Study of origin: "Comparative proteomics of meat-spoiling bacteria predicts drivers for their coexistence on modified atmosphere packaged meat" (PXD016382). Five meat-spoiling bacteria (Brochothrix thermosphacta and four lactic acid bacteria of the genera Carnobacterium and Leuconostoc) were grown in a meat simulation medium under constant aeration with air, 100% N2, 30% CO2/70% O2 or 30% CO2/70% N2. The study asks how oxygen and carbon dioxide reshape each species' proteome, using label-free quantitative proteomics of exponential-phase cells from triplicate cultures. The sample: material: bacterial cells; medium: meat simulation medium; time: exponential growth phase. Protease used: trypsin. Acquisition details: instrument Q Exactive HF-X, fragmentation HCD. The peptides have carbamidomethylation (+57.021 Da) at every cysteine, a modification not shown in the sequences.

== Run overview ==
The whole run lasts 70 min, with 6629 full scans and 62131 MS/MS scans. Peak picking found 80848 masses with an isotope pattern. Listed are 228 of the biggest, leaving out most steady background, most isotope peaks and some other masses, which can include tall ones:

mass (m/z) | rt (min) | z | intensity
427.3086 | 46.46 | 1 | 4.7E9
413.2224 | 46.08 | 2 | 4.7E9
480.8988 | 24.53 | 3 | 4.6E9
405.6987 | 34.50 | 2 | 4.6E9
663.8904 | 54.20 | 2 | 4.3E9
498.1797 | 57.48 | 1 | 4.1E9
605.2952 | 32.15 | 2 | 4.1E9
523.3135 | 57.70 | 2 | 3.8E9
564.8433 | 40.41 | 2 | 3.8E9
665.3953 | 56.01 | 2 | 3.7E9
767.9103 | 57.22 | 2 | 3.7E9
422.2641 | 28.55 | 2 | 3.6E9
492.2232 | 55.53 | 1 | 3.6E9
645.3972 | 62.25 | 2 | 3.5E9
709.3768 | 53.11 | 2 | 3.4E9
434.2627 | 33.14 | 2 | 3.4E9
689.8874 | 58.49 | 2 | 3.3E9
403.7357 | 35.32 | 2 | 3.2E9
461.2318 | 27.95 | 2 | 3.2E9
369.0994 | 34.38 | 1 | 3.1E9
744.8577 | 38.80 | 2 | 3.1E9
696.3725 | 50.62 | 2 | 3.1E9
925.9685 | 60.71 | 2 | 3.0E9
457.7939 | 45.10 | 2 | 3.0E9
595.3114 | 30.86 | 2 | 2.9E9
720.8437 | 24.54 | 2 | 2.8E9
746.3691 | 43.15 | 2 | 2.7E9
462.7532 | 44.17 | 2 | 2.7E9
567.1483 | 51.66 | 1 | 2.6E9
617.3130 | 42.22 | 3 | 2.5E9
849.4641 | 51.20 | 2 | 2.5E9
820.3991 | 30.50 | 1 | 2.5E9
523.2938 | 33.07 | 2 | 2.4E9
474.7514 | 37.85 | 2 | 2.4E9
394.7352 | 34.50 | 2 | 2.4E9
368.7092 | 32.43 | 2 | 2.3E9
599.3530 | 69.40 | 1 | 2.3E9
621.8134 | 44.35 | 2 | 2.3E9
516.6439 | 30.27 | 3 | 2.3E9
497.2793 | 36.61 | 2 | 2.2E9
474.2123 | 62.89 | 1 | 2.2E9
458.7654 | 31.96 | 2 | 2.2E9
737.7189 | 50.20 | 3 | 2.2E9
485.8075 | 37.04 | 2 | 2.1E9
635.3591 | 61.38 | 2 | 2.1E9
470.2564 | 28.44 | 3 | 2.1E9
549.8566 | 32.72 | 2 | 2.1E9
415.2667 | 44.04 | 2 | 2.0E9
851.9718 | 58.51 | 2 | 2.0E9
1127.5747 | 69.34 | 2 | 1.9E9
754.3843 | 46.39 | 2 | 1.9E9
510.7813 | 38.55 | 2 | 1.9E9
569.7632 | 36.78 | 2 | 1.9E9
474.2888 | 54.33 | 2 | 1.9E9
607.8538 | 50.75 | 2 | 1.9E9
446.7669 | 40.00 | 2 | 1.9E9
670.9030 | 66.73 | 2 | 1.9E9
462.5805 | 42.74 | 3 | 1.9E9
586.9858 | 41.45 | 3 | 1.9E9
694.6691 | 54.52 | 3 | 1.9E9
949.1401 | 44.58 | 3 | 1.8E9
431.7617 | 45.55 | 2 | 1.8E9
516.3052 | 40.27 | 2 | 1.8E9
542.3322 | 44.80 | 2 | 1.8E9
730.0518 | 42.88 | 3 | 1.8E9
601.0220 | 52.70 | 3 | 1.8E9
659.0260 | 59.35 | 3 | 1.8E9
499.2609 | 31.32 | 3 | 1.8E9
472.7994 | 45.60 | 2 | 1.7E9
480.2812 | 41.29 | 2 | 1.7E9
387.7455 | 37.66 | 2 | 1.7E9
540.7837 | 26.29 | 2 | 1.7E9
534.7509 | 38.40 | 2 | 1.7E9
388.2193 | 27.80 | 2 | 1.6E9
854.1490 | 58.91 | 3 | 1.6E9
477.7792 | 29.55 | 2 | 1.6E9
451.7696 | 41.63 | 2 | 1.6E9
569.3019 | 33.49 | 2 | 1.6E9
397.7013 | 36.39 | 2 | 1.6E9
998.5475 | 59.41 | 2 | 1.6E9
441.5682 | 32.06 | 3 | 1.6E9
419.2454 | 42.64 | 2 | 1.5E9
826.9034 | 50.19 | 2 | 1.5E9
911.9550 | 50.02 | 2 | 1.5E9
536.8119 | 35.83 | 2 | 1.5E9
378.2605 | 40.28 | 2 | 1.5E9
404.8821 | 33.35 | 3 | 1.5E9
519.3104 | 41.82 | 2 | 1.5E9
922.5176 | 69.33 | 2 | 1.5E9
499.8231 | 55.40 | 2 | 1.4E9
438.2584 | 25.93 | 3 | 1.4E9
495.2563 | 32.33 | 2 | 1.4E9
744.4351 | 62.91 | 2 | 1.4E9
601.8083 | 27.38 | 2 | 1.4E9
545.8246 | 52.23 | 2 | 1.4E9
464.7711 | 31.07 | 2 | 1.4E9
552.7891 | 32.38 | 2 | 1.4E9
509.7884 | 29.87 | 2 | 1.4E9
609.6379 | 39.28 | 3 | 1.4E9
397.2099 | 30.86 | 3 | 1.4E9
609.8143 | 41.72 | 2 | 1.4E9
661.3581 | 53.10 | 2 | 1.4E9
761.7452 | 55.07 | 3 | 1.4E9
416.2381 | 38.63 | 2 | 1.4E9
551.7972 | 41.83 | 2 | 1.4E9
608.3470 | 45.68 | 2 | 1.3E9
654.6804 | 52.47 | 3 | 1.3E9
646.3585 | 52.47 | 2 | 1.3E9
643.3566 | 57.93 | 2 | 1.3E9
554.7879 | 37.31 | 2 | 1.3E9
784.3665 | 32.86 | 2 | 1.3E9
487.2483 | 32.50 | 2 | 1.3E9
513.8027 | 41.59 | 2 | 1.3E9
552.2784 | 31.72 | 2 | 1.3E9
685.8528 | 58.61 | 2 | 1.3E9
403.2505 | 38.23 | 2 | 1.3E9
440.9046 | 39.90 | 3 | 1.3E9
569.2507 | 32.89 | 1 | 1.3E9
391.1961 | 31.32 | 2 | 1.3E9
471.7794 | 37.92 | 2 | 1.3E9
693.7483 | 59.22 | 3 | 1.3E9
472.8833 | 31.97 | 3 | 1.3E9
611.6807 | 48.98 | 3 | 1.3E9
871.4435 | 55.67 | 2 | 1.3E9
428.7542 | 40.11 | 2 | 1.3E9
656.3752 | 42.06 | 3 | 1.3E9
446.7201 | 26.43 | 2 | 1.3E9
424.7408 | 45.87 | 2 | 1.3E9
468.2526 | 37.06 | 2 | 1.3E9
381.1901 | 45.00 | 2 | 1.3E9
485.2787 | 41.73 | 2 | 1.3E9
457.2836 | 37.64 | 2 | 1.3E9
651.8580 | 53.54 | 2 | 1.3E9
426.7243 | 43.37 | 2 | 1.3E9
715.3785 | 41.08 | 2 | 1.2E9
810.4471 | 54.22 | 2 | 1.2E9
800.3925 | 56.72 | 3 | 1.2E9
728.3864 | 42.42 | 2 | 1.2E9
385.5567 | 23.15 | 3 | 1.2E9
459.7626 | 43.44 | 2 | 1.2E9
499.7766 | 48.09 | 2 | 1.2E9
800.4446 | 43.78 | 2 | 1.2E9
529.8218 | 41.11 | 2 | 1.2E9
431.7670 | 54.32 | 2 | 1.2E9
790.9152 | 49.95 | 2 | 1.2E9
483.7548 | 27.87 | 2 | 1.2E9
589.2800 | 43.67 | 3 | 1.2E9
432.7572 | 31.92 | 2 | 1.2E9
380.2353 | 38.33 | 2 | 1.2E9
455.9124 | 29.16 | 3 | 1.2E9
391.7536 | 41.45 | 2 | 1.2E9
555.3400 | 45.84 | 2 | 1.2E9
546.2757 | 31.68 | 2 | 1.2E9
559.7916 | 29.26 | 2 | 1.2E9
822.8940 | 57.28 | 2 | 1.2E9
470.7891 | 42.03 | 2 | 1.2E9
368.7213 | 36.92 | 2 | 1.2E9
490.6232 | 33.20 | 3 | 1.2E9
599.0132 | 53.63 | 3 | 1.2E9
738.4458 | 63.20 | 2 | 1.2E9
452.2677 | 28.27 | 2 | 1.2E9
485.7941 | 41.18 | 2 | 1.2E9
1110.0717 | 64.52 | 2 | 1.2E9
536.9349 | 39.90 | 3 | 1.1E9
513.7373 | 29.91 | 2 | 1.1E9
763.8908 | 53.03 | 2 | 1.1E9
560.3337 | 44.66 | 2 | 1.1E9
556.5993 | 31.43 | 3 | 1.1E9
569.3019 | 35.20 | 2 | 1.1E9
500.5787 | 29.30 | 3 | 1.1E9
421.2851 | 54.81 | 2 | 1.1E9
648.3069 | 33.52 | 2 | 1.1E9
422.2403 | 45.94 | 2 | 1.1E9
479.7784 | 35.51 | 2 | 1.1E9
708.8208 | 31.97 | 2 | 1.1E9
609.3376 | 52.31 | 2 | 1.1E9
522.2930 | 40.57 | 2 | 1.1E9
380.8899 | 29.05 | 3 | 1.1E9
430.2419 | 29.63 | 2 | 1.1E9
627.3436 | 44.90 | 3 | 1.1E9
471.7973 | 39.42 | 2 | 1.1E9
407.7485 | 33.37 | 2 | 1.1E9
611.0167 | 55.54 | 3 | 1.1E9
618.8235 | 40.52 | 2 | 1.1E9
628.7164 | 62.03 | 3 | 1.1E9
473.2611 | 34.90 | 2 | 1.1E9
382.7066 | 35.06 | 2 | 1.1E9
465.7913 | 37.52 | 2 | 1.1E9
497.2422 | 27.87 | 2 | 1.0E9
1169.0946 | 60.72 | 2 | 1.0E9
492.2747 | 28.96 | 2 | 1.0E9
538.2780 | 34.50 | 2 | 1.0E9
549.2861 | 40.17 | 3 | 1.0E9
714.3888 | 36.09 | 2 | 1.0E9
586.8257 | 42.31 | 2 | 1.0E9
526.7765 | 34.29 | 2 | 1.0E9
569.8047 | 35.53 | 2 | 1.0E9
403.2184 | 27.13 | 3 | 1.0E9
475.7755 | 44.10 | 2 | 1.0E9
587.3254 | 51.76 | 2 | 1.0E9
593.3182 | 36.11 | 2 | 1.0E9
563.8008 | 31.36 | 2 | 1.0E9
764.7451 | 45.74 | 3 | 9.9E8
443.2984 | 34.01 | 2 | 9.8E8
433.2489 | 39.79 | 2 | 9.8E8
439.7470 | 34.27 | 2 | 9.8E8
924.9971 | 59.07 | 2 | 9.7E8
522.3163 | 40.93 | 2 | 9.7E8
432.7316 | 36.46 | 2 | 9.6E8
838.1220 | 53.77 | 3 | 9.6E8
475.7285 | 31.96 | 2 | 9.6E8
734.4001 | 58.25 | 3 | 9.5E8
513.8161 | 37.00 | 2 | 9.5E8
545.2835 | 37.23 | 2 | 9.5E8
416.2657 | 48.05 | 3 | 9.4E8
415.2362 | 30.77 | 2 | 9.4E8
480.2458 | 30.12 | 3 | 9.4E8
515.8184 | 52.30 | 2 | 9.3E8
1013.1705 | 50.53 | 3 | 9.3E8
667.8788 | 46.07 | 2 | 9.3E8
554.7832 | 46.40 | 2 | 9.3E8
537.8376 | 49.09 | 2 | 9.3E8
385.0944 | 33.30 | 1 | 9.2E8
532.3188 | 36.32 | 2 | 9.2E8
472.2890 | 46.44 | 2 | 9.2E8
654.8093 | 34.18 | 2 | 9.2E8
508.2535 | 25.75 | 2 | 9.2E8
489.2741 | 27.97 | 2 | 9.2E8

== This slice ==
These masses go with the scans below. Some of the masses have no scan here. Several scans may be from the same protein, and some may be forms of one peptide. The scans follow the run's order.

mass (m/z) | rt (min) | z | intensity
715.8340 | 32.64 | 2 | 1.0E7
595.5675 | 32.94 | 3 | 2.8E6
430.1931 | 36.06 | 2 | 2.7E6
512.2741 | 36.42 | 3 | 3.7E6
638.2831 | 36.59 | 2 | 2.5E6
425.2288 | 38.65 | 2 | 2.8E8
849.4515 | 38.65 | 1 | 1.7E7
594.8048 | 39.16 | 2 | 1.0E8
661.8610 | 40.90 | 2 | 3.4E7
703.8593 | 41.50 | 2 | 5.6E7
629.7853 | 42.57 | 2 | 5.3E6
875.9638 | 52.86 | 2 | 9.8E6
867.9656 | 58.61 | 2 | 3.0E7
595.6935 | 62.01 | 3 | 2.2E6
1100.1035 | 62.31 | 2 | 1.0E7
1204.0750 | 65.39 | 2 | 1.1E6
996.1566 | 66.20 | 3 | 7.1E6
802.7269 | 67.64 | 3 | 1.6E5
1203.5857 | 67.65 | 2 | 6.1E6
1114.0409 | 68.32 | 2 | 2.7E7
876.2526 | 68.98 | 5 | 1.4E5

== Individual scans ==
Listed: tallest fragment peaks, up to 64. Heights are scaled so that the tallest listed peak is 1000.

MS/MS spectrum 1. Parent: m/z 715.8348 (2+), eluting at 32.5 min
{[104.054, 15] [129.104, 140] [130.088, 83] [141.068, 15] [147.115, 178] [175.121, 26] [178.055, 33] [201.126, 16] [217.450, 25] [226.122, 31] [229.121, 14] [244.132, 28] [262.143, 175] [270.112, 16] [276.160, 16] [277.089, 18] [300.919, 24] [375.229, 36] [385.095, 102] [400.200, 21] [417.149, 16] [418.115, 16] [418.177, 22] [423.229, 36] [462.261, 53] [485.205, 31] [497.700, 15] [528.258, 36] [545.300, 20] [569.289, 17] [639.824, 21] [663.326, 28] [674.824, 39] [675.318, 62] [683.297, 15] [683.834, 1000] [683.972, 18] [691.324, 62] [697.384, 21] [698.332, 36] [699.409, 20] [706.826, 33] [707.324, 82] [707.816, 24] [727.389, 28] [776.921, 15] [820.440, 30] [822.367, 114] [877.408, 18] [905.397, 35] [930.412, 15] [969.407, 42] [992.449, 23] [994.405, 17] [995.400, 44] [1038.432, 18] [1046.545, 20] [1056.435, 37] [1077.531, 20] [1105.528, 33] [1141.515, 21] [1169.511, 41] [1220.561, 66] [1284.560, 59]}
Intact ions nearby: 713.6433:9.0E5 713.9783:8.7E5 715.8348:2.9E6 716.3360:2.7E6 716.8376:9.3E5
Peak annotations:
- p-CH4SO²⁺, 683.834
- y1, 147.115
- y2, 262.143
- y1-H2O, 129.104
- b6, 822.367
- y1-NH3, 130.088
- p-NH3²⁺, 707.324
- b5, 691.324
- b10, 1284.560
- y4, 462.261
- b7, 969.407
- b9, 1169.511
- b8, 1056.435
- y3, 375.229
- b4, 528.258
- p-H2O²⁺, 706.826
- b9-CH4SO, 1105.528
- b7²⁺, 485.205
- y2-H2O, 244.132
- a5, 663.326
- b3, 400.200
- y5-CH4SO, 545.300
- b8-H2O, 1038.432
- immonium M, 104.054
Peptide: RNEQYMM[+15.9949]SLDK (prob. 95%)
Protein: DUF1129 family protein (RAK27_13035, A0AAW9K756)

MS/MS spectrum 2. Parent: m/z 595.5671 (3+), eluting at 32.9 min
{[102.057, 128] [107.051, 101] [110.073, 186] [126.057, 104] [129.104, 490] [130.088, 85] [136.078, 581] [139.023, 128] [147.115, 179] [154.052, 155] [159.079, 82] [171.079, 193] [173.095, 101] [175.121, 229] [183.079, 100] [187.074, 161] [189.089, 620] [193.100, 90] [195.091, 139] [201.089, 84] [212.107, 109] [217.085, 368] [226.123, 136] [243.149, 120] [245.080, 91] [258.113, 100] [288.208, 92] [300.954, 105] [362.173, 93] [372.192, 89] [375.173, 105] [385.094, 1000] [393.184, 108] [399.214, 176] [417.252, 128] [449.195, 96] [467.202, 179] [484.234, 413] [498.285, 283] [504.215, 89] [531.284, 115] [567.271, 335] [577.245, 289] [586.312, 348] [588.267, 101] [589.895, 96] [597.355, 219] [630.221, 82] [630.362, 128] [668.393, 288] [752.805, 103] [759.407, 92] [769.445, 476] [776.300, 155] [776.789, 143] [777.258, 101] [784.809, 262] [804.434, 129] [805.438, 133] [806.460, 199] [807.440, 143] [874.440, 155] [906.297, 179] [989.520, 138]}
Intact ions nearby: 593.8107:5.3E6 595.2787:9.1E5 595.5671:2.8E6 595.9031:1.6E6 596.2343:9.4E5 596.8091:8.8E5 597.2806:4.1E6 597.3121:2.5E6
Peak annotations: none made
Peptide: no reliable match

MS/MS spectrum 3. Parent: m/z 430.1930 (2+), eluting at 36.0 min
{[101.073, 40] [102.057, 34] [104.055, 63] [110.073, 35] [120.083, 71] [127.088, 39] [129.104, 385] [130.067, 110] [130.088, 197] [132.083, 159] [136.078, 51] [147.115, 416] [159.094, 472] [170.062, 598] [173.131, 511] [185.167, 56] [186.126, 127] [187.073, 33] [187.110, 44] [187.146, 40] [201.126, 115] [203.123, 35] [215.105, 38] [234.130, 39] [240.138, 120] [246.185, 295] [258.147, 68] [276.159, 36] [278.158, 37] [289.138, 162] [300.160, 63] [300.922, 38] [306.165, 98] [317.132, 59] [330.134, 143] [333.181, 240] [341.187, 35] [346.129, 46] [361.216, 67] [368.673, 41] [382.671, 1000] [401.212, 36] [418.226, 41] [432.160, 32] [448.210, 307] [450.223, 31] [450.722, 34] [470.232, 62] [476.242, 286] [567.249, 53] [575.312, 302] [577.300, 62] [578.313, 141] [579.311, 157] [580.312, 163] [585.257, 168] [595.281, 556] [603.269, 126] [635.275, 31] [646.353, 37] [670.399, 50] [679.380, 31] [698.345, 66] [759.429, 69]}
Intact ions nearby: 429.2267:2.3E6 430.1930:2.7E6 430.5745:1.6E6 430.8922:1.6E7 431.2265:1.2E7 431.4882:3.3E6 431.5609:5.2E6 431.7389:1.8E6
Peak annotations: none made
Peptide: none found

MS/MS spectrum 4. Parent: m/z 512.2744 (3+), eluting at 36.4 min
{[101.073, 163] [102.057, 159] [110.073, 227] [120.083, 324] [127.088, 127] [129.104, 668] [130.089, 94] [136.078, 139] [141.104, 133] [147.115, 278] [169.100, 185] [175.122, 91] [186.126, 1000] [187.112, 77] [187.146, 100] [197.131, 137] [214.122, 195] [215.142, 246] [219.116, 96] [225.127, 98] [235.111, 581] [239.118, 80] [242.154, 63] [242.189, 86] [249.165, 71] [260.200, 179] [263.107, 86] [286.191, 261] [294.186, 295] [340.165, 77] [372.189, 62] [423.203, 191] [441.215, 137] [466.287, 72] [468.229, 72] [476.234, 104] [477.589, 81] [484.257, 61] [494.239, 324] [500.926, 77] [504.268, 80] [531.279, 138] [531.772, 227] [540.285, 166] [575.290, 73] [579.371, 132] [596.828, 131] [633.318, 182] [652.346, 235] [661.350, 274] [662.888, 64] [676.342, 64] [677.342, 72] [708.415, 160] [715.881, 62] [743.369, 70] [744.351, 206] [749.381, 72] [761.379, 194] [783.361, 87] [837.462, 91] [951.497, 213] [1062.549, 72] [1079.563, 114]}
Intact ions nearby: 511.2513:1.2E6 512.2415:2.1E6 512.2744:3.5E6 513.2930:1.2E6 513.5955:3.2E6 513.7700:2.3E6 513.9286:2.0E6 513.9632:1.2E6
Peak annotations:
- a2, 186.126
- y1-H2O, 129.104
- y1, 147.115
- y10²⁺, 661.350
- y2-NH3, 286.191
- y10-H2O²⁺, 652.346
- y8-NH3²⁺, 531.772
- y7, 951.497
- b2, 214.122
- y8²⁺, 540.285
- immonium Q, 101.073
- y5, 708.415
- immonium E, 102.057
- immonium Y, 136.078
- y8-H2O²⁺, 531.279
- y4, 579.371
- y9²⁺, 596.828
- y8, 1079.563
- y1-NH3, 130.089
- y6, 837.462
- y3, 466.287
Peptide: NVEIQNEELYRK (prob. 99%)
Protein: DUF1129 family protein (RAK27_13035, A0AAW9K756)

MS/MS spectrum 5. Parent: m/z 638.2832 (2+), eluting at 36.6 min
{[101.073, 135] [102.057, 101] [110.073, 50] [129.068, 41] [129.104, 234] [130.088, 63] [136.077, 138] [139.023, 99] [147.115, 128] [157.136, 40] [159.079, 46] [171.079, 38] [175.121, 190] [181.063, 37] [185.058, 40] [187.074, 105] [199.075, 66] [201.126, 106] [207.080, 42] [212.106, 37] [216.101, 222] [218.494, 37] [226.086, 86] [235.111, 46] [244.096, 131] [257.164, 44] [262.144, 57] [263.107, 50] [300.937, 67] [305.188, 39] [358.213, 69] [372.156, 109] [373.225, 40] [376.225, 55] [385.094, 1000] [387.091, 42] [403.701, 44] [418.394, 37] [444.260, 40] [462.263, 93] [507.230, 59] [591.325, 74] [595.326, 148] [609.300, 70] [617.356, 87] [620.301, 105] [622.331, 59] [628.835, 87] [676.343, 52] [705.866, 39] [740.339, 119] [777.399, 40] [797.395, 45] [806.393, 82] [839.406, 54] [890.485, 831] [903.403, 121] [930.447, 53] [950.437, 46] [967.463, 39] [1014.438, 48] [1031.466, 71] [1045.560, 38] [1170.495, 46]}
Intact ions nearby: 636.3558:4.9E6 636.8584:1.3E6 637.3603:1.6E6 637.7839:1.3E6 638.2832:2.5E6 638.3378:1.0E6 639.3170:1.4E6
Peak annotations:
- y1-H2O, 129.104
- a2, 216.101
- immonium Y, 136.077
- immonium Q, 101.073
- b2, 244.096
- y1, 147.115
- y7, 903.403
- y6, 740.339
- b3, 372.156
- immonium E, 102.057
- y4, 462.263
- b2-H2O, 226.086
- y8, 1031.466
- y5, 609.300
- y1-NH3, 130.088
- y8-H2O²⁺, 507.230
- y2, 262.144
- y7-CH4SO, 839.406
- y6-CH4SO, 676.343
- y8-NH3, 1014.438
- y4-H2O, 444.260
- y8-CH4SO, 967.463
Peptide: NEQYMM[+15.9949]SLDK at M+1 (prob. 95%)
Protein: DUF1129 family protein (RAK27_13035, A0AAW9K756)

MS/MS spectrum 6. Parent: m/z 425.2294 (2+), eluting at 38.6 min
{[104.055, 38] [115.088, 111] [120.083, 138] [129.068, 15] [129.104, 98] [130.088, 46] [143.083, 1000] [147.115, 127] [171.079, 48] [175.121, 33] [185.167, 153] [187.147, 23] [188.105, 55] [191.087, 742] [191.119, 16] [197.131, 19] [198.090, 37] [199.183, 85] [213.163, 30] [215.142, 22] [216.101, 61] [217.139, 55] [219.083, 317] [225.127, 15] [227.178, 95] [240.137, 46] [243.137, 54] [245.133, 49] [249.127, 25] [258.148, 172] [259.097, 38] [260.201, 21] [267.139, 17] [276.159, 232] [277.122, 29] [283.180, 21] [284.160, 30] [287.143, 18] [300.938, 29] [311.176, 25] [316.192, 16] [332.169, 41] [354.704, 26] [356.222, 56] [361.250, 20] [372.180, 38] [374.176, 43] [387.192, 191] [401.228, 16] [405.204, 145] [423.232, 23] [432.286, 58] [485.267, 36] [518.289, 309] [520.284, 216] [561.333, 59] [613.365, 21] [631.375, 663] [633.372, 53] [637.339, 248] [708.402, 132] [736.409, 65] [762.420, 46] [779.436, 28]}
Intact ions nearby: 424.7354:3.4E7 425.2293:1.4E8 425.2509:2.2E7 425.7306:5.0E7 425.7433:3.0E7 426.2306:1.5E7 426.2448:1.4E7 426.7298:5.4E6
Peak annotations:
- a2, 191.087
- y5, 631.375
- b2, 219.083
- y4, 518.289
- y2, 276.159
- y3-H2O, 387.192
- y2-H2O, 258.148
- y3, 405.204
- y1, 147.115
- y1-H2O, 129.104
- int(LL), 227.178
- int(LL-CO), 199.183
- int(LLE), 356.222
- int(LE), 243.137
- y1-NH3, 130.088
- y6, 762.420
- b3, 332.169
- int(LEE), 372.180
- int(EE), 259.097
- immonium M, 104.055
- int(LLEE), 485.267
- int(LE-CO), 215.142
- y5-H2O, 613.365
- y5²⁺, 316.192
- int(LE-H2O), 225.127
Peptide: SMLLEEK (prob. 99%)
Protein: Phosphoenolpyruvate-protein phosphotransferase (ptsP, A0AAW9K5H8)
Apparently also in the isolation window: AAFEATLK, charge 2, m/z 425.74; its peaks: b2 143.083, y2 260.201, y3 361.250, y4 432.286, y5 561.333, y6 708.402, y7 779.436

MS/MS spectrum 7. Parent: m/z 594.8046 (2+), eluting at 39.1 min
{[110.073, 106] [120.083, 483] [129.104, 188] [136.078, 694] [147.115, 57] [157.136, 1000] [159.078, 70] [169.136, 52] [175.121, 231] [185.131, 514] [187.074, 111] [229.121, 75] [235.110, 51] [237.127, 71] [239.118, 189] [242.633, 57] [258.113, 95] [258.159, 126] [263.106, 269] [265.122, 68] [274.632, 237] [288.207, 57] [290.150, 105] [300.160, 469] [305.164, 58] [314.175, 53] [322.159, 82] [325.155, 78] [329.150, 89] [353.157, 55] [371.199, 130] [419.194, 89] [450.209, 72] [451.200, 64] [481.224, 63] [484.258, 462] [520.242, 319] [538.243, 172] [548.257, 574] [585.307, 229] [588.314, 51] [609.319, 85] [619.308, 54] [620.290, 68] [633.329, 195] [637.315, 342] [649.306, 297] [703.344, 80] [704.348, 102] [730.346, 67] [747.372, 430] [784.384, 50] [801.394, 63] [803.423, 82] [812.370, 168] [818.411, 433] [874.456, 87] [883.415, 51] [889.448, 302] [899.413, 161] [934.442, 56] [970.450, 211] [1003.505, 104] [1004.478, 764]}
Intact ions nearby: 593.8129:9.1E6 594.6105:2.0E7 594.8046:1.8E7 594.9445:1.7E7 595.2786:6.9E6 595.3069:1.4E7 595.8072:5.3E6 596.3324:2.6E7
Peak annotations:
- a2, 157.136
- y9, 1004.478
- b2, 185.131
- b3, 300.160
- y7, 818.411
- y6, 747.372
- y4, 520.242
- y8, 889.448
- y1, 175.121
- y5, 633.329
- b4, 371.199
- int(DA), 187.074
- y2, 290.150
- int(DAA), 258.113
- y3, 419.194
- int(LD), 229.121
- int(DA-CO), 159.078
- y6-NH3, 730.346
Peptide: ALDAANLTEDR (prob. 99%)
Protein: DUF1129 family protein (RAK27_13035, A0AAW9K756)
Apparently also in the isolation window: THNQGVFDAYTPEM[+15.9949]R, charge 3, m/z 594.61; its peaks: b2 239.118, y2 322.159, y3 451.200, b4 481.224, b5 538.243, y4 548.257, b6 637.315, y5 649.306, b7 784.384, y6 812.370, y7 883.415, b8 899.413, b9 970.450

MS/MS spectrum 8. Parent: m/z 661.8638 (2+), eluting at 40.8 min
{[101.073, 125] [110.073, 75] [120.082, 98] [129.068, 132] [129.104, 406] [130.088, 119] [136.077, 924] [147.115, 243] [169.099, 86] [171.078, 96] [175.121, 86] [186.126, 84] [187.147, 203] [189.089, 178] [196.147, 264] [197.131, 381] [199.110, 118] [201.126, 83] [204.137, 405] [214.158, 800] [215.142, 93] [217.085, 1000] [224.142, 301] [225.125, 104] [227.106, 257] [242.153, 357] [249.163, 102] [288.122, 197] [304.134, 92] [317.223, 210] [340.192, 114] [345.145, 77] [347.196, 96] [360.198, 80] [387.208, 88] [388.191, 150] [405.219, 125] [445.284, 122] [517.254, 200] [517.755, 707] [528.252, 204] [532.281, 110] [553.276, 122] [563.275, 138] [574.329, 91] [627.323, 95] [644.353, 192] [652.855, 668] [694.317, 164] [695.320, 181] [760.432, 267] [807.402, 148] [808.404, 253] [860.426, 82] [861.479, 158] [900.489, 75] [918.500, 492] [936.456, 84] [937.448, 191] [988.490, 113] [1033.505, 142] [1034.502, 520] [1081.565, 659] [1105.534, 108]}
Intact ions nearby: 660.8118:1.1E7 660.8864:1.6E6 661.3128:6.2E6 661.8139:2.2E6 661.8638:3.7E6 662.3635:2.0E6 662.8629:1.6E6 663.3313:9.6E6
Peak annotations:
- immonium Y, 136.077
- a2, 214.158
- p-H2O²⁺, 652.855
- y10, 1081.565
- y9, 918.500
- y1-H2O, 129.104
- y2, 204.137
- b2, 242.153
- b2-H2O, 224.142
- y7, 760.432
- y1, 147.115
- y3, 317.223
- b6-H2O, 644.353
- y8, 861.479
- b3-NH3, 388.191
- a1, 101.073
- b3, 405.219
- y4, 445.284
- y1-NH3, 130.088
- b9-H2O, 988.490
- y10-H2O²⁺, 532.281
- b2-NH3, 225.125
- y5, 574.329
- b3-H2O, 387.208
- y2-H2O, 186.126
- int(TV), 201.126
- b8-H2O, 860.426
- int(SEQ), 345.145
- y9-H2O, 900.489
Peptide: QLYGTVSEQIGK (prob. 99%)
Protein: DUF1129 family protein (RAK27_13035, A0AAW9K756)
Apparently also in the isolation window: TDAPELMTDAEK, charge 2, m/z 660.81; its peaks: b2 217.085, b3 288.122, y3 347.196, y5 563.275, y6 694.317, y7 807.402, y9 1033.505

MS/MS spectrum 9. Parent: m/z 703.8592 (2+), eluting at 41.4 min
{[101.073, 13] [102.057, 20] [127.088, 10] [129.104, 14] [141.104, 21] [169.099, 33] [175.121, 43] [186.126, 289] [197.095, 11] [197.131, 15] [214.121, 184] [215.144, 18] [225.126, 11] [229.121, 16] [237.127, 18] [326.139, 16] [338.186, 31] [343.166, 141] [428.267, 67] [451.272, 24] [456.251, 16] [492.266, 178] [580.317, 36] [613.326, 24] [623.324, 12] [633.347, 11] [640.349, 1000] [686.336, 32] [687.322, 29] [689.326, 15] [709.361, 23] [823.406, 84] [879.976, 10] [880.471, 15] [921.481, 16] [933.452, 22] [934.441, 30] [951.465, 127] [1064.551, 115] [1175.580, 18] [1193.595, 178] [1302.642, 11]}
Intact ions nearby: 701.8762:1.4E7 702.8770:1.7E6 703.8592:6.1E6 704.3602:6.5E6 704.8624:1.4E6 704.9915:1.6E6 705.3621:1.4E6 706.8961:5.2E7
Against scan 4, this peptide measures about 128.10 Da lighter. The peaks in common include scan 4's b2. Moved by the same mass: that scan's y3 to 338.186 (y2 here), y4 to 451.272 (y3 here), y5 to 580.317 (y4 here), y6 to 709.361 (y5 here), y7 to 823.406 (y6 here).
Peak annotations:
- a2, 186.126
- b2, 214.121
- y9, 1193.595
- b3, 343.166
- y7, 951.465
- y8, 1064.551
- y6, 823.406
- y1, 175.121
- y4, 580.317
- y2, 338.186
- y7-NH3, 934.441
- y3, 451.272
- y5, 709.361
- y7-H2O, 933.452
- immonium E, 102.057
- y9-H2O, 1175.580
- b3-NH3, 326.139
- int(VE), 229.121
- b4, 456.251
- immonium Q, 101.073
- b2-NH3, 197.095
Peptide: NVEIQNEELYR (prob. 99%)
Protein: DUF1129 family protein (RAK27_13035, A0AAW9K756)

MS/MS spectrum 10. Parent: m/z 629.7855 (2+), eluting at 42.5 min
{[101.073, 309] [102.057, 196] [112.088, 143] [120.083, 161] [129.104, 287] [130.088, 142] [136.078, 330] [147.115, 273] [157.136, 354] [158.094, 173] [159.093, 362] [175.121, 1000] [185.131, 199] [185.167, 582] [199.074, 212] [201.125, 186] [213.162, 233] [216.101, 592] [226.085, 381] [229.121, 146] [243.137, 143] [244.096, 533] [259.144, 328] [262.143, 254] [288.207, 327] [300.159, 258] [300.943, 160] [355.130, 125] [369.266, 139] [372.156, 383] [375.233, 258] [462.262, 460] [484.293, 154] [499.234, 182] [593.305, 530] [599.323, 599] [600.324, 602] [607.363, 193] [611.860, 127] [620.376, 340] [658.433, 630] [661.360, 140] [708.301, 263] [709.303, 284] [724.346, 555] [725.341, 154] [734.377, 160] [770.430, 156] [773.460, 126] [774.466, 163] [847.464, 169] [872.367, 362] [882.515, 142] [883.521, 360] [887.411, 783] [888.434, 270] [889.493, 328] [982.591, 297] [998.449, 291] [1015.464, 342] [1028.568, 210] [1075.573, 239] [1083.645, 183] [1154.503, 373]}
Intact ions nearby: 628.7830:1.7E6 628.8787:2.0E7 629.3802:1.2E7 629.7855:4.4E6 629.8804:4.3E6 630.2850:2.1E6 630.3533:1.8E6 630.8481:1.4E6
Against scan 1, this peptide measures about 172.10 Da lighter. Recurring here: scan 1's y1, y2, y3 and y4.
Peak annotations:
- y7, 887.411
- a2, 216.101
- y6, 724.346
- b2, 244.096
- y5, 593.305
- y4, 462.262
- b3, 372.156
- b2-H2O, 226.085
- y8, 1015.464
- immonium Y, 136.078
- immonium Q, 101.073
- y8-NH3, 998.449
- y1-H2O, 129.104
- y1, 147.115
- y3, 375.233
- y2, 262.143
- immonium E, 102.057
- y8-H2O²⁺, 499.234
- y1-NH3, 130.088
- b3-NH3, 355.130
Peptide: NEQYMMSLDK (prob. 99%)
Protein: DUF1129 family protein (RAK27_13035, A0AAW9K756)
Apparently also in the isolation window: VLRDDLGIVTR, charge 2, m/z 628.88; its peaks: y1 175.121, b2 213.162, b3 369.266, b4 484.293, b5 599.323, y6 658.433, y7 773.460, b8 882.515

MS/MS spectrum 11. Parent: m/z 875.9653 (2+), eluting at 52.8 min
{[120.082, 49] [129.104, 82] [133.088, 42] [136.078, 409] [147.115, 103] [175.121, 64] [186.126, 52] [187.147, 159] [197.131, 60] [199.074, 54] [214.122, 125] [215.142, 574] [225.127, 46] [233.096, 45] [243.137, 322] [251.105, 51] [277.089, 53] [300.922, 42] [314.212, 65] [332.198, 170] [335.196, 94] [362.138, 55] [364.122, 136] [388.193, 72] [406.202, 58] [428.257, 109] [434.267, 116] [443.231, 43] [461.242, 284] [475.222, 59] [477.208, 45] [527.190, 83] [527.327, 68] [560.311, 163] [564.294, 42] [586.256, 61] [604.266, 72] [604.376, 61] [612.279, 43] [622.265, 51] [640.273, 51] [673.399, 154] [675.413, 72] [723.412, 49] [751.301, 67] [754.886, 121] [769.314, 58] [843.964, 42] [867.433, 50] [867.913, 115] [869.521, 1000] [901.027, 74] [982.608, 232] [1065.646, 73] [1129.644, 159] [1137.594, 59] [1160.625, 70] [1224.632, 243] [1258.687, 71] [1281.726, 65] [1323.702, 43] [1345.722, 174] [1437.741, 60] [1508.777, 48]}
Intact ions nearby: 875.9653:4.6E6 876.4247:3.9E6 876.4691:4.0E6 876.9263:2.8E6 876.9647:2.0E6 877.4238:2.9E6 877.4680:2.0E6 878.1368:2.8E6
Peak annotations:
- y8, 869.521
- a2, 215.142
- immonium Y, 136.078
- b2, 243.137
- y4, 461.242
- y9, 982.608
- y12, 1345.722
- y3, 332.198
- y5, 560.311
- y10, 1129.644
- y6, 673.399
- int(SEM[+15.9949]), 364.122
- y1, 147.115
- int(YSEM[+15.9949]), 527.190
- y1-H2O, 129.104
- y10-CH4SO, 1065.646
- b3-H2O, 388.193
- b5-H2O, 604.266
- y11, 1258.687
- b6-H2O, 751.301
- y12-CH4SO, 1281.726
- int(PV), 197.131
- b4-H2O, 475.222
- b6, 769.314
- b3, 406.202
- int(EM[+15.9949]), 277.089
- int(YS), 251.105
- y13, 1508.777
- b2-H2O, 225.127
- int(YS-H2O), 233.096
- int(SEM[+15.9949]L), 477.208
- y4-H2O, 443.231
- p-CH4SO²⁺, 843.964
Peptide: EIYSEM[+15.9949]LPVLVEGQK (prob. 99%)
Protein: DUF1129 family protein (RAK27_13035, A0AAW9K756)
Apparently also in the isolation window: TLVNVSDSM[+15.9949]IAGIVTSK, charge 2, m/z 875.98; its peaks: b3 314.212, y3 335.196, b4 428.257, y4 434.267, b5 527.327, y6 604.376, y7 675.413, y11 1137.594, y12 1224.632, y13 1323.702, y14 1437.741

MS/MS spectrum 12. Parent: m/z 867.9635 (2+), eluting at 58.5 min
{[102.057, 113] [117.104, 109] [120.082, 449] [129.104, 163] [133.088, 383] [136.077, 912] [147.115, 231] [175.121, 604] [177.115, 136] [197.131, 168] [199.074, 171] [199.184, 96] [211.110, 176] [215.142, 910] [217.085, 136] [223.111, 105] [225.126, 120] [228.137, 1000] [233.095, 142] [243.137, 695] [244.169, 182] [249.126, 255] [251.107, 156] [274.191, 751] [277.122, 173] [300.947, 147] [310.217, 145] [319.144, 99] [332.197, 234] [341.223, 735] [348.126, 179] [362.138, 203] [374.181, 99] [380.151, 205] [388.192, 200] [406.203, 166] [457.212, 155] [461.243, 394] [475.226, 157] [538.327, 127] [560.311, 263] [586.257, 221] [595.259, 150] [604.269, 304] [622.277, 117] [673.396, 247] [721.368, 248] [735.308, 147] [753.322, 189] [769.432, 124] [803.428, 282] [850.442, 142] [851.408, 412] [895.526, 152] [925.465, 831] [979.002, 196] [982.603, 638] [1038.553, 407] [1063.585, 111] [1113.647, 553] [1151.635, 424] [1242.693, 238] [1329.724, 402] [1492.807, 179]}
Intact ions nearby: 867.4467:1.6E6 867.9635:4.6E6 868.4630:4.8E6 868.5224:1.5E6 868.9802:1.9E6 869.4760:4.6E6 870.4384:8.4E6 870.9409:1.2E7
Compared with scan 11, the neutral mass is about 16.00 Da lighter. Recurring here: that scan's b2, b3, y1, y3, y4, y5, y6 and y9. Shifted by that mass: that scan's b6 to 753.322, y10 to 1113.647, y11 to 1242.693, y12 to 1329.724.
Peak annotations:
- immonium Y, 136.077
- a2, 215.142
- b2, 243.137
- y9, 982.603
- y10, 1113.647
- y12, 1329.724
- y4, 461.243
- b5-H2O, 604.269
- y5, 560.311
- y6, 673.396
- y11, 1242.693
- y3, 332.197
- y1, 147.115
- int(YSE), 380.151
- int(YSE-H2O), 362.138
- b3-H2O, 388.192
- b6, 753.322
- int(SEM), 348.126
- int(SE-H2O), 199.074
- int(PV), 197.131
- b3, 406.203
- y1-H2O, 129.104
- b4-H2O, 475.226
- int(YS), 251.107
- b6-H2O, 735.308
- int(LPV), 310.217
- int(YS-H2O), 233.095
- int(SE), 217.085
- int(PVLVE), 538.327
- b2-H2O, 225.126
- b5, 622.277
- a1, 102.057
- int(YS-CO), 223.111
- int(EML), 374.181
Peptide: EIYSEMLPVLVEGQK (prob. 99%)
Protein: DUF1129 family protein (RAK27_13035, A0AAW9K756)

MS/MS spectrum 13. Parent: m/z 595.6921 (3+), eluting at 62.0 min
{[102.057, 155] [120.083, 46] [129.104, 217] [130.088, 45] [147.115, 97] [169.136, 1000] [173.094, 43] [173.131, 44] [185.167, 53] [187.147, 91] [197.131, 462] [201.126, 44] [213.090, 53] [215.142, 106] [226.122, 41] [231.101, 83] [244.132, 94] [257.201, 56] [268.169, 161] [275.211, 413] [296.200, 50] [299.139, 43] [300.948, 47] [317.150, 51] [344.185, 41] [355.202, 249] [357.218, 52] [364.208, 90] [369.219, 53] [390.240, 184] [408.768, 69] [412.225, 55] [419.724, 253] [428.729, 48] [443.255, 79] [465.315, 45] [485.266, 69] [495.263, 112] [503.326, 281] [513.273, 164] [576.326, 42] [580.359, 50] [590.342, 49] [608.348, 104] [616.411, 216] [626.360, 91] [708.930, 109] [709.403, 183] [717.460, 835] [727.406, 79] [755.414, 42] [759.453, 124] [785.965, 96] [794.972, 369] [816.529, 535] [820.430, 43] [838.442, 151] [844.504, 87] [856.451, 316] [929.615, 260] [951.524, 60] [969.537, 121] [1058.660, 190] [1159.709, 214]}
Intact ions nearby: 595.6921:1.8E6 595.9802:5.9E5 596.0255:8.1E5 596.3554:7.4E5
Peak annotations: none made
Peptide: no reliable match

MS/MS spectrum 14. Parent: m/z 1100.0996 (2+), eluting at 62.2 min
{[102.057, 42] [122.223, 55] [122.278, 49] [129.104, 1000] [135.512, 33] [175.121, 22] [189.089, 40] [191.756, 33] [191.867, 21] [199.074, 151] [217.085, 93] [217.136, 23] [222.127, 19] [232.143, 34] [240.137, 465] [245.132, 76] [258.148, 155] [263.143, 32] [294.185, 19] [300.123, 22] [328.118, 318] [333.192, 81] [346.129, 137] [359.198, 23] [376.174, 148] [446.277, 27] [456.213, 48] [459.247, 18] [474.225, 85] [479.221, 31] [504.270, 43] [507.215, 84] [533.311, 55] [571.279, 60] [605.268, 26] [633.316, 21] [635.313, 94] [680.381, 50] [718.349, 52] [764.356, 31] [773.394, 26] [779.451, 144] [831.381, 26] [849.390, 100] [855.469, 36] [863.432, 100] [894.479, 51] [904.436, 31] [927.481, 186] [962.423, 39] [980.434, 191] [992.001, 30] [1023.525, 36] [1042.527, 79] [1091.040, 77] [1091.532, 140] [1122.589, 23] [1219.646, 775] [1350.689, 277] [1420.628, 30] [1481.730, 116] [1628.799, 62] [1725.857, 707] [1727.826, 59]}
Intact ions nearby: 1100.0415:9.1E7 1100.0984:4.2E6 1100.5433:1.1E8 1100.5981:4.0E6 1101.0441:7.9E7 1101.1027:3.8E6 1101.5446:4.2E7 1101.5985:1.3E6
Peak annotations: none made
Peptide: no peptide assigned

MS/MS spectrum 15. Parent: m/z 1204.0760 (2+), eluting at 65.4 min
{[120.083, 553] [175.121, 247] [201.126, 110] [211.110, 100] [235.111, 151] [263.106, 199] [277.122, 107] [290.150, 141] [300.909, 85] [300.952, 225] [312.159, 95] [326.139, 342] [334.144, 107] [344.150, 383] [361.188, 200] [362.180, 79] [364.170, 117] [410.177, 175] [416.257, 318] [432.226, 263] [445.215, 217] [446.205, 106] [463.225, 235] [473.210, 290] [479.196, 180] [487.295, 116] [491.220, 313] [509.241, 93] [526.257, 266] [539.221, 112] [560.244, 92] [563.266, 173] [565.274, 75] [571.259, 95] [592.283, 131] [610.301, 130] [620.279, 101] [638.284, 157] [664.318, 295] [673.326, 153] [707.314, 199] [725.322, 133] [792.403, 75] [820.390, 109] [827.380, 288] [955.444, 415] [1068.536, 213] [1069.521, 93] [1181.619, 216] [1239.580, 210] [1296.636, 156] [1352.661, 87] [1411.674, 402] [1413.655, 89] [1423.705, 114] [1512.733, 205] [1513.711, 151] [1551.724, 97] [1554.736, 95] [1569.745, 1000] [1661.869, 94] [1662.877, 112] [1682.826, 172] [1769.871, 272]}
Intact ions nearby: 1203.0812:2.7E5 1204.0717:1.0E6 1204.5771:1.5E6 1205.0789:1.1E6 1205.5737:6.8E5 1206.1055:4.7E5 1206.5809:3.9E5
Peak annotations:
- y14, 1569.745
- immonium F, 120.083
- y8, 955.444
- y12, 1411.674
- b3, 344.150
- b3-H2O, 326.139
- b4, 491.220
- y6, 664.318
- b4-H2O, 473.210
- y7, 827.380
- y16, 1769.871
- y4, 432.226
- y1, 175.121
- a4, 463.225
- y10, 1181.619
- y9, 1068.536
- y13, 1512.733
- y3, 361.188
- int(DF), 263.106
- b6-H2O, 707.314
- int(DFF), 410.177
- y5, 563.266
- y15, 1682.826
- b5, 638.284
- y11, 1296.636
- int(FS), 235.111
- y2, 290.150
- b6, 725.322
- a2, 201.126
- b7-H2O, 820.390
- b5-H2O, 620.279
- b2-H2O, 211.110
- y14-H2O, 1551.724
Peptide: EVDFFSIGTN[+0.9840]DLIQYTMAADR (prob. 99%)
Protein: Phosphoenolpyruvate-protein phosphotransferase (ptsP, A0AAW9K5H8)

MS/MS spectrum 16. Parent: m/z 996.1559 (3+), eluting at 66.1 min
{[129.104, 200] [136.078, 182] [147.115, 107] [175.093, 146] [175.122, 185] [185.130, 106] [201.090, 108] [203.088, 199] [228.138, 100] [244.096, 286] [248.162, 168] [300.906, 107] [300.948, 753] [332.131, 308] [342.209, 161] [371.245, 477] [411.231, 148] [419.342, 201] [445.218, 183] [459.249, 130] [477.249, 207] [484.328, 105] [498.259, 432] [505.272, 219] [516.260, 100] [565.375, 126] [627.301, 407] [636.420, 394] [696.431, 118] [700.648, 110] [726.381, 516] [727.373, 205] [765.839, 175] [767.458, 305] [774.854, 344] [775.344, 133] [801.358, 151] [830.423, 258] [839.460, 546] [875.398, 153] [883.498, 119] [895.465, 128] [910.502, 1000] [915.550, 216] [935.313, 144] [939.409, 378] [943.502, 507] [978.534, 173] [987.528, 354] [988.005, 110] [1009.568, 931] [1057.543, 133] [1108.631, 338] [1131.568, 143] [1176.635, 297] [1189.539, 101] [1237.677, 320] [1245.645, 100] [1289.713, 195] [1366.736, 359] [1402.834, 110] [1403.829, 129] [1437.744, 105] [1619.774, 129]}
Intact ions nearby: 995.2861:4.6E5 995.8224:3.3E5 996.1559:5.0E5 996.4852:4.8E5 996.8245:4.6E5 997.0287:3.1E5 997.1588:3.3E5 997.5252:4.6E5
Peak annotations:
- y8, 910.502
- y9, 1009.568
- y7, 839.460
- y6, 726.381
- b9, 943.502
- y4, 498.259
- y5, 627.301
- b17²⁺, 939.409
- y12, 1366.736
- b14²⁺, 774.854
- y10, 1108.631
- y11, 1237.677
- b3, 332.131
- b8, 830.423
- y9²⁺, 505.272
- y1-H2O, 129.104
- b2, 203.088
- b4, 445.218
- immonium Y, 136.078
- b14-H2O²⁺, 765.839
- y2, 248.162
- int(LVE), 342.209
- b15-H2O²⁺, 801.358
- y3, 411.231
- a2, 175.093
- b10, 1057.543
- int(AE), 201.090
- y1, 147.115
- int(LA), 185.130
- y13, 1437.744
- b5, 516.260
- int(IN), 228.138
Peptide: MAELADKAINDCDTAEEVVALVESYTK at M+1 (prob. 99%)
Protein: Phosphoenolpyruvate-protein phosphotransferase (ptsP, A0AAW9K5H8)

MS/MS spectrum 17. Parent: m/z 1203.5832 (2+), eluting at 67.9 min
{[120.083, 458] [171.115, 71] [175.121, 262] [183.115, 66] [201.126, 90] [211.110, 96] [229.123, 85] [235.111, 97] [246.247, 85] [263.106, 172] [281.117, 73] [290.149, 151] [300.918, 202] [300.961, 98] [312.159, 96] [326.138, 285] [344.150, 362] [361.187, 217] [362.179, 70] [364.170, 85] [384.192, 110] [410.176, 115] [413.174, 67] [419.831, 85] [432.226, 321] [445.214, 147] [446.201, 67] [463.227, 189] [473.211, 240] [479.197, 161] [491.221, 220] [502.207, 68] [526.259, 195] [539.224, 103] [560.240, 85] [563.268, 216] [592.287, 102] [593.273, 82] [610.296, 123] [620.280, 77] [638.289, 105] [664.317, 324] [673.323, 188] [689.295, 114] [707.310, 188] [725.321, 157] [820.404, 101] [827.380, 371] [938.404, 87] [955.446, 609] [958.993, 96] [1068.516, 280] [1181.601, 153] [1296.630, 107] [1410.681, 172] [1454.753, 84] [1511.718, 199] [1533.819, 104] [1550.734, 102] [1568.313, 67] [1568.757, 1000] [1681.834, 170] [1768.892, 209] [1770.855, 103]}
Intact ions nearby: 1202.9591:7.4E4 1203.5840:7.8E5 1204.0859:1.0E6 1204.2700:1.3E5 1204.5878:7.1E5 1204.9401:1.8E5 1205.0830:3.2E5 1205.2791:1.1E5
Relative to scan 15, this peptide measures about 0.99 Da lighter. The peaks in common include that scan's y4, y5, y6, y7, y8, y9, y10 and y11. Moved by the same mass: scan 15's y12 to 1410.681, y13 to 1511.718, y14 to 1568.757, y15 to 1681.834, y16 to 1768.892.
Peak annotations:
- y14, 1568.757
- y8, 955.446
- immonium F, 120.083
- y7, 827.380
- b3, 344.150
- y6, 664.317
- y4, 432.226
- b3-H2O, 326.138
- y9, 1068.516
- y1, 175.121
- b4-H2O, 473.211
- b4, 491.221
- y3, 361.187
- y5, 563.268
- y16, 1768.892
- y13, 1511.718
- a4, 463.227
- b6-H2O, 707.310
- y12, 1410.681
- int(DF), 263.106
- y15, 1681.834
- b6, 725.321
- y10, 1181.601
- y2, 290.149
- a5, 610.296
- int(DFF), 410.176
- y11, 1296.630
- b5, 638.289
- y14-H2O, 1550.734
- b7-H2O, 820.404
- int(FS), 235.111
- b2-H2O, 211.110
- a2, 201.126
- y8-NH3, 938.404
- b2, 229.123
- b5-H2O, 620.280
- int(IG), 171.115
Peptide: EVDFFSIGTNDLIQYTMAADR (prob. 99%)
Protein: Phosphoenolpyruvate-protein phosphotransferase (ptsP, A0AAW9K5H8)

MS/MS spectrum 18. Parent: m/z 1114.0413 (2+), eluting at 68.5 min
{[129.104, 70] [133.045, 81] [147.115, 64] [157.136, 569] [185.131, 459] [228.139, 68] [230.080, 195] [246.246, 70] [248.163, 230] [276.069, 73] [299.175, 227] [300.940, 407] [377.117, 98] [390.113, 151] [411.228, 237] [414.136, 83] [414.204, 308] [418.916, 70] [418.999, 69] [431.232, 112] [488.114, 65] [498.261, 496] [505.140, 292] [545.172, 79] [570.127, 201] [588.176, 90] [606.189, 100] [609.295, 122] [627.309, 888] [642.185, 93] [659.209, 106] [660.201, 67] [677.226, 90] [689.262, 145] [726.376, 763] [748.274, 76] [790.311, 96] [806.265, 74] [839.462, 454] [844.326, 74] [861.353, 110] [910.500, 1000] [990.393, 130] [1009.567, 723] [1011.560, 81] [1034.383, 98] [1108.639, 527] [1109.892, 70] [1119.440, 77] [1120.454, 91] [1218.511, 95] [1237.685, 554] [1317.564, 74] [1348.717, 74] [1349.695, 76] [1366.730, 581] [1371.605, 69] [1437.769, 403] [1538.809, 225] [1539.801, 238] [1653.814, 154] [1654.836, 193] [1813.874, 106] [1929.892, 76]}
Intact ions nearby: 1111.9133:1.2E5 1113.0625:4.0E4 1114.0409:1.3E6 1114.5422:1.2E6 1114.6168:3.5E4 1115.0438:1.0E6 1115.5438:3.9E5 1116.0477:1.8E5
Peak annotations:
- y8, 910.500
- y5, 627.309
- y6, 726.376
- y9, 1009.567
- y12, 1366.730
- a2, 157.136
- y11, 1237.685
- y10, 1108.639
- y4, 498.261
- b2, 185.131
- y7, 839.462
- y13, 1437.769
- b4, 414.204
- int(NDCD), 505.140
- y14 isotope, 1539.801
- y3, 411.228
- y2, 248.163
- b3, 299.175
- y14, 1538.809
- int(ND), 230.080
- int(NDC), 390.113
- b6, 689.262
- b9, 990.393
- y5-H2O, 609.295
- b8, 861.353
- y16, 1813.874
- int(CDT), 377.117
- b7, 790.311
- b11, 1218.511
- immonium C(cam), 133.045
- b10, 1119.440
- y12-NH3, 1349.695
- b12, 1317.564
- y12-H2O, 1348.717
- b8-NH3, 844.326
- int(DC), 276.069
- y1-H2O, 129.104
- b13-NH3, 1371.605
- int(IN), 228.139
- y1, 147.115
Peptide: AINDCDTAEEVVALVESYTK (prob. 99%)
Protein: Phosphoenolpyruvate-protein phosphotransferase (ptsP, A0AAW9K5H8)

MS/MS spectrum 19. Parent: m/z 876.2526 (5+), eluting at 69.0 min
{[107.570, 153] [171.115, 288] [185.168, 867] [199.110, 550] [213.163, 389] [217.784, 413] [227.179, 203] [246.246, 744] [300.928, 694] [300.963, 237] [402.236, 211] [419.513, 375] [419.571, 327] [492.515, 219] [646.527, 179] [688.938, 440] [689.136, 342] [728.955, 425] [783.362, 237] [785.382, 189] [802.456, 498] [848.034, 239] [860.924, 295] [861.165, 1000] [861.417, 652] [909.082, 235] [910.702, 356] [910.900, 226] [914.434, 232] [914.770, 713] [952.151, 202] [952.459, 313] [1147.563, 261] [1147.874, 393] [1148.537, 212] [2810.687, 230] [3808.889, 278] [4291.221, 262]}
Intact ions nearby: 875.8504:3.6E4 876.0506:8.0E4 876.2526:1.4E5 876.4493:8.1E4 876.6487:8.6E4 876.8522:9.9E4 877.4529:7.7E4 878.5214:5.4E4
Peak annotations: none made
Peptide: no reliable match

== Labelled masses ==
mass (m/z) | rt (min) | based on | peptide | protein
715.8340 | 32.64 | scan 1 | RNEQYMM[+15.9949]SLDK | DUF1129 family protein (A0AAW9K756)
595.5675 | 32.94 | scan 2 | not assigned | -
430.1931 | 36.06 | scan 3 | not assigned | -
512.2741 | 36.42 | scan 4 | NVEIQNEELYRK | DUF1129 family protein (A0AAW9K756)
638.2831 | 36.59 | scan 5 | NEQYMM[+15.9949]SLDK at M+1 | DUF1129 family protein (A0AAW9K756)
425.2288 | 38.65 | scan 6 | SMLLEEK | ptsP
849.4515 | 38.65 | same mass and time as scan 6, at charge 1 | SMLLEEK | ptsP
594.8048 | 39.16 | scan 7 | ALDAANLTEDR | DUF1129 family protein (A0AAW9K756)
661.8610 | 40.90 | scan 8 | QLYGTVSEQIGK | DUF1129 family protein (A0AAW9K756)
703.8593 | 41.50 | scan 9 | NVEIQNEELYR | DUF1129 family protein (A0AAW9K756)
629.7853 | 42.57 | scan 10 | NEQYMMSLDK | DUF1129 family protein (A0AAW9K756)
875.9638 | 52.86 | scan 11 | EIYSEM[+15.9949]LPVLVEGQK | DUF1129 family protein (A0AAW9K756)
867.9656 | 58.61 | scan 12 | EIYSEMLPVLVEGQK | DUF1129 family protein (A0AAW9K756)
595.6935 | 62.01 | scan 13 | not assigned | -
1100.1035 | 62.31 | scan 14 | not assigned | -
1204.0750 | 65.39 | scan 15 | EVDFFSIGTN[+0.9840]DLIQYTMAADR | ptsP
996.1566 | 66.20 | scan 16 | MAELADKAINDCDTAEEVVALVESYTK at M+1 | ptsP
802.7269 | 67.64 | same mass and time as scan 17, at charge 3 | EVDFFSIGTNDLIQYTMAADR | ptsP
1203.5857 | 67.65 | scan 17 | EVDFFSIGTNDLIQYTMAADR | ptsP
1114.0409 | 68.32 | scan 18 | AINDCDTAEEVVALVESYTK | ptsP
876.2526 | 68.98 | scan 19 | not assigned | -

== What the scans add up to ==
- Scans 1, 4, 5, 7, 8, 9, 10, 11 and 12: 7 peptides of DUF1129 family protein (RAK27_13035, A0AAW9K756). These scans cover residues 8-19, 23-44, 47-61 and 68-79 of its 228 residues.
- Scans 6, 15, 16, 17 and 18: 4 peptides of Phosphoenolpyruvate-protein phosphotransferase (ptsP, A0AAW9K5H8). These scans cover residues 406-412, 447-467 and 547-573 of its 573 residues.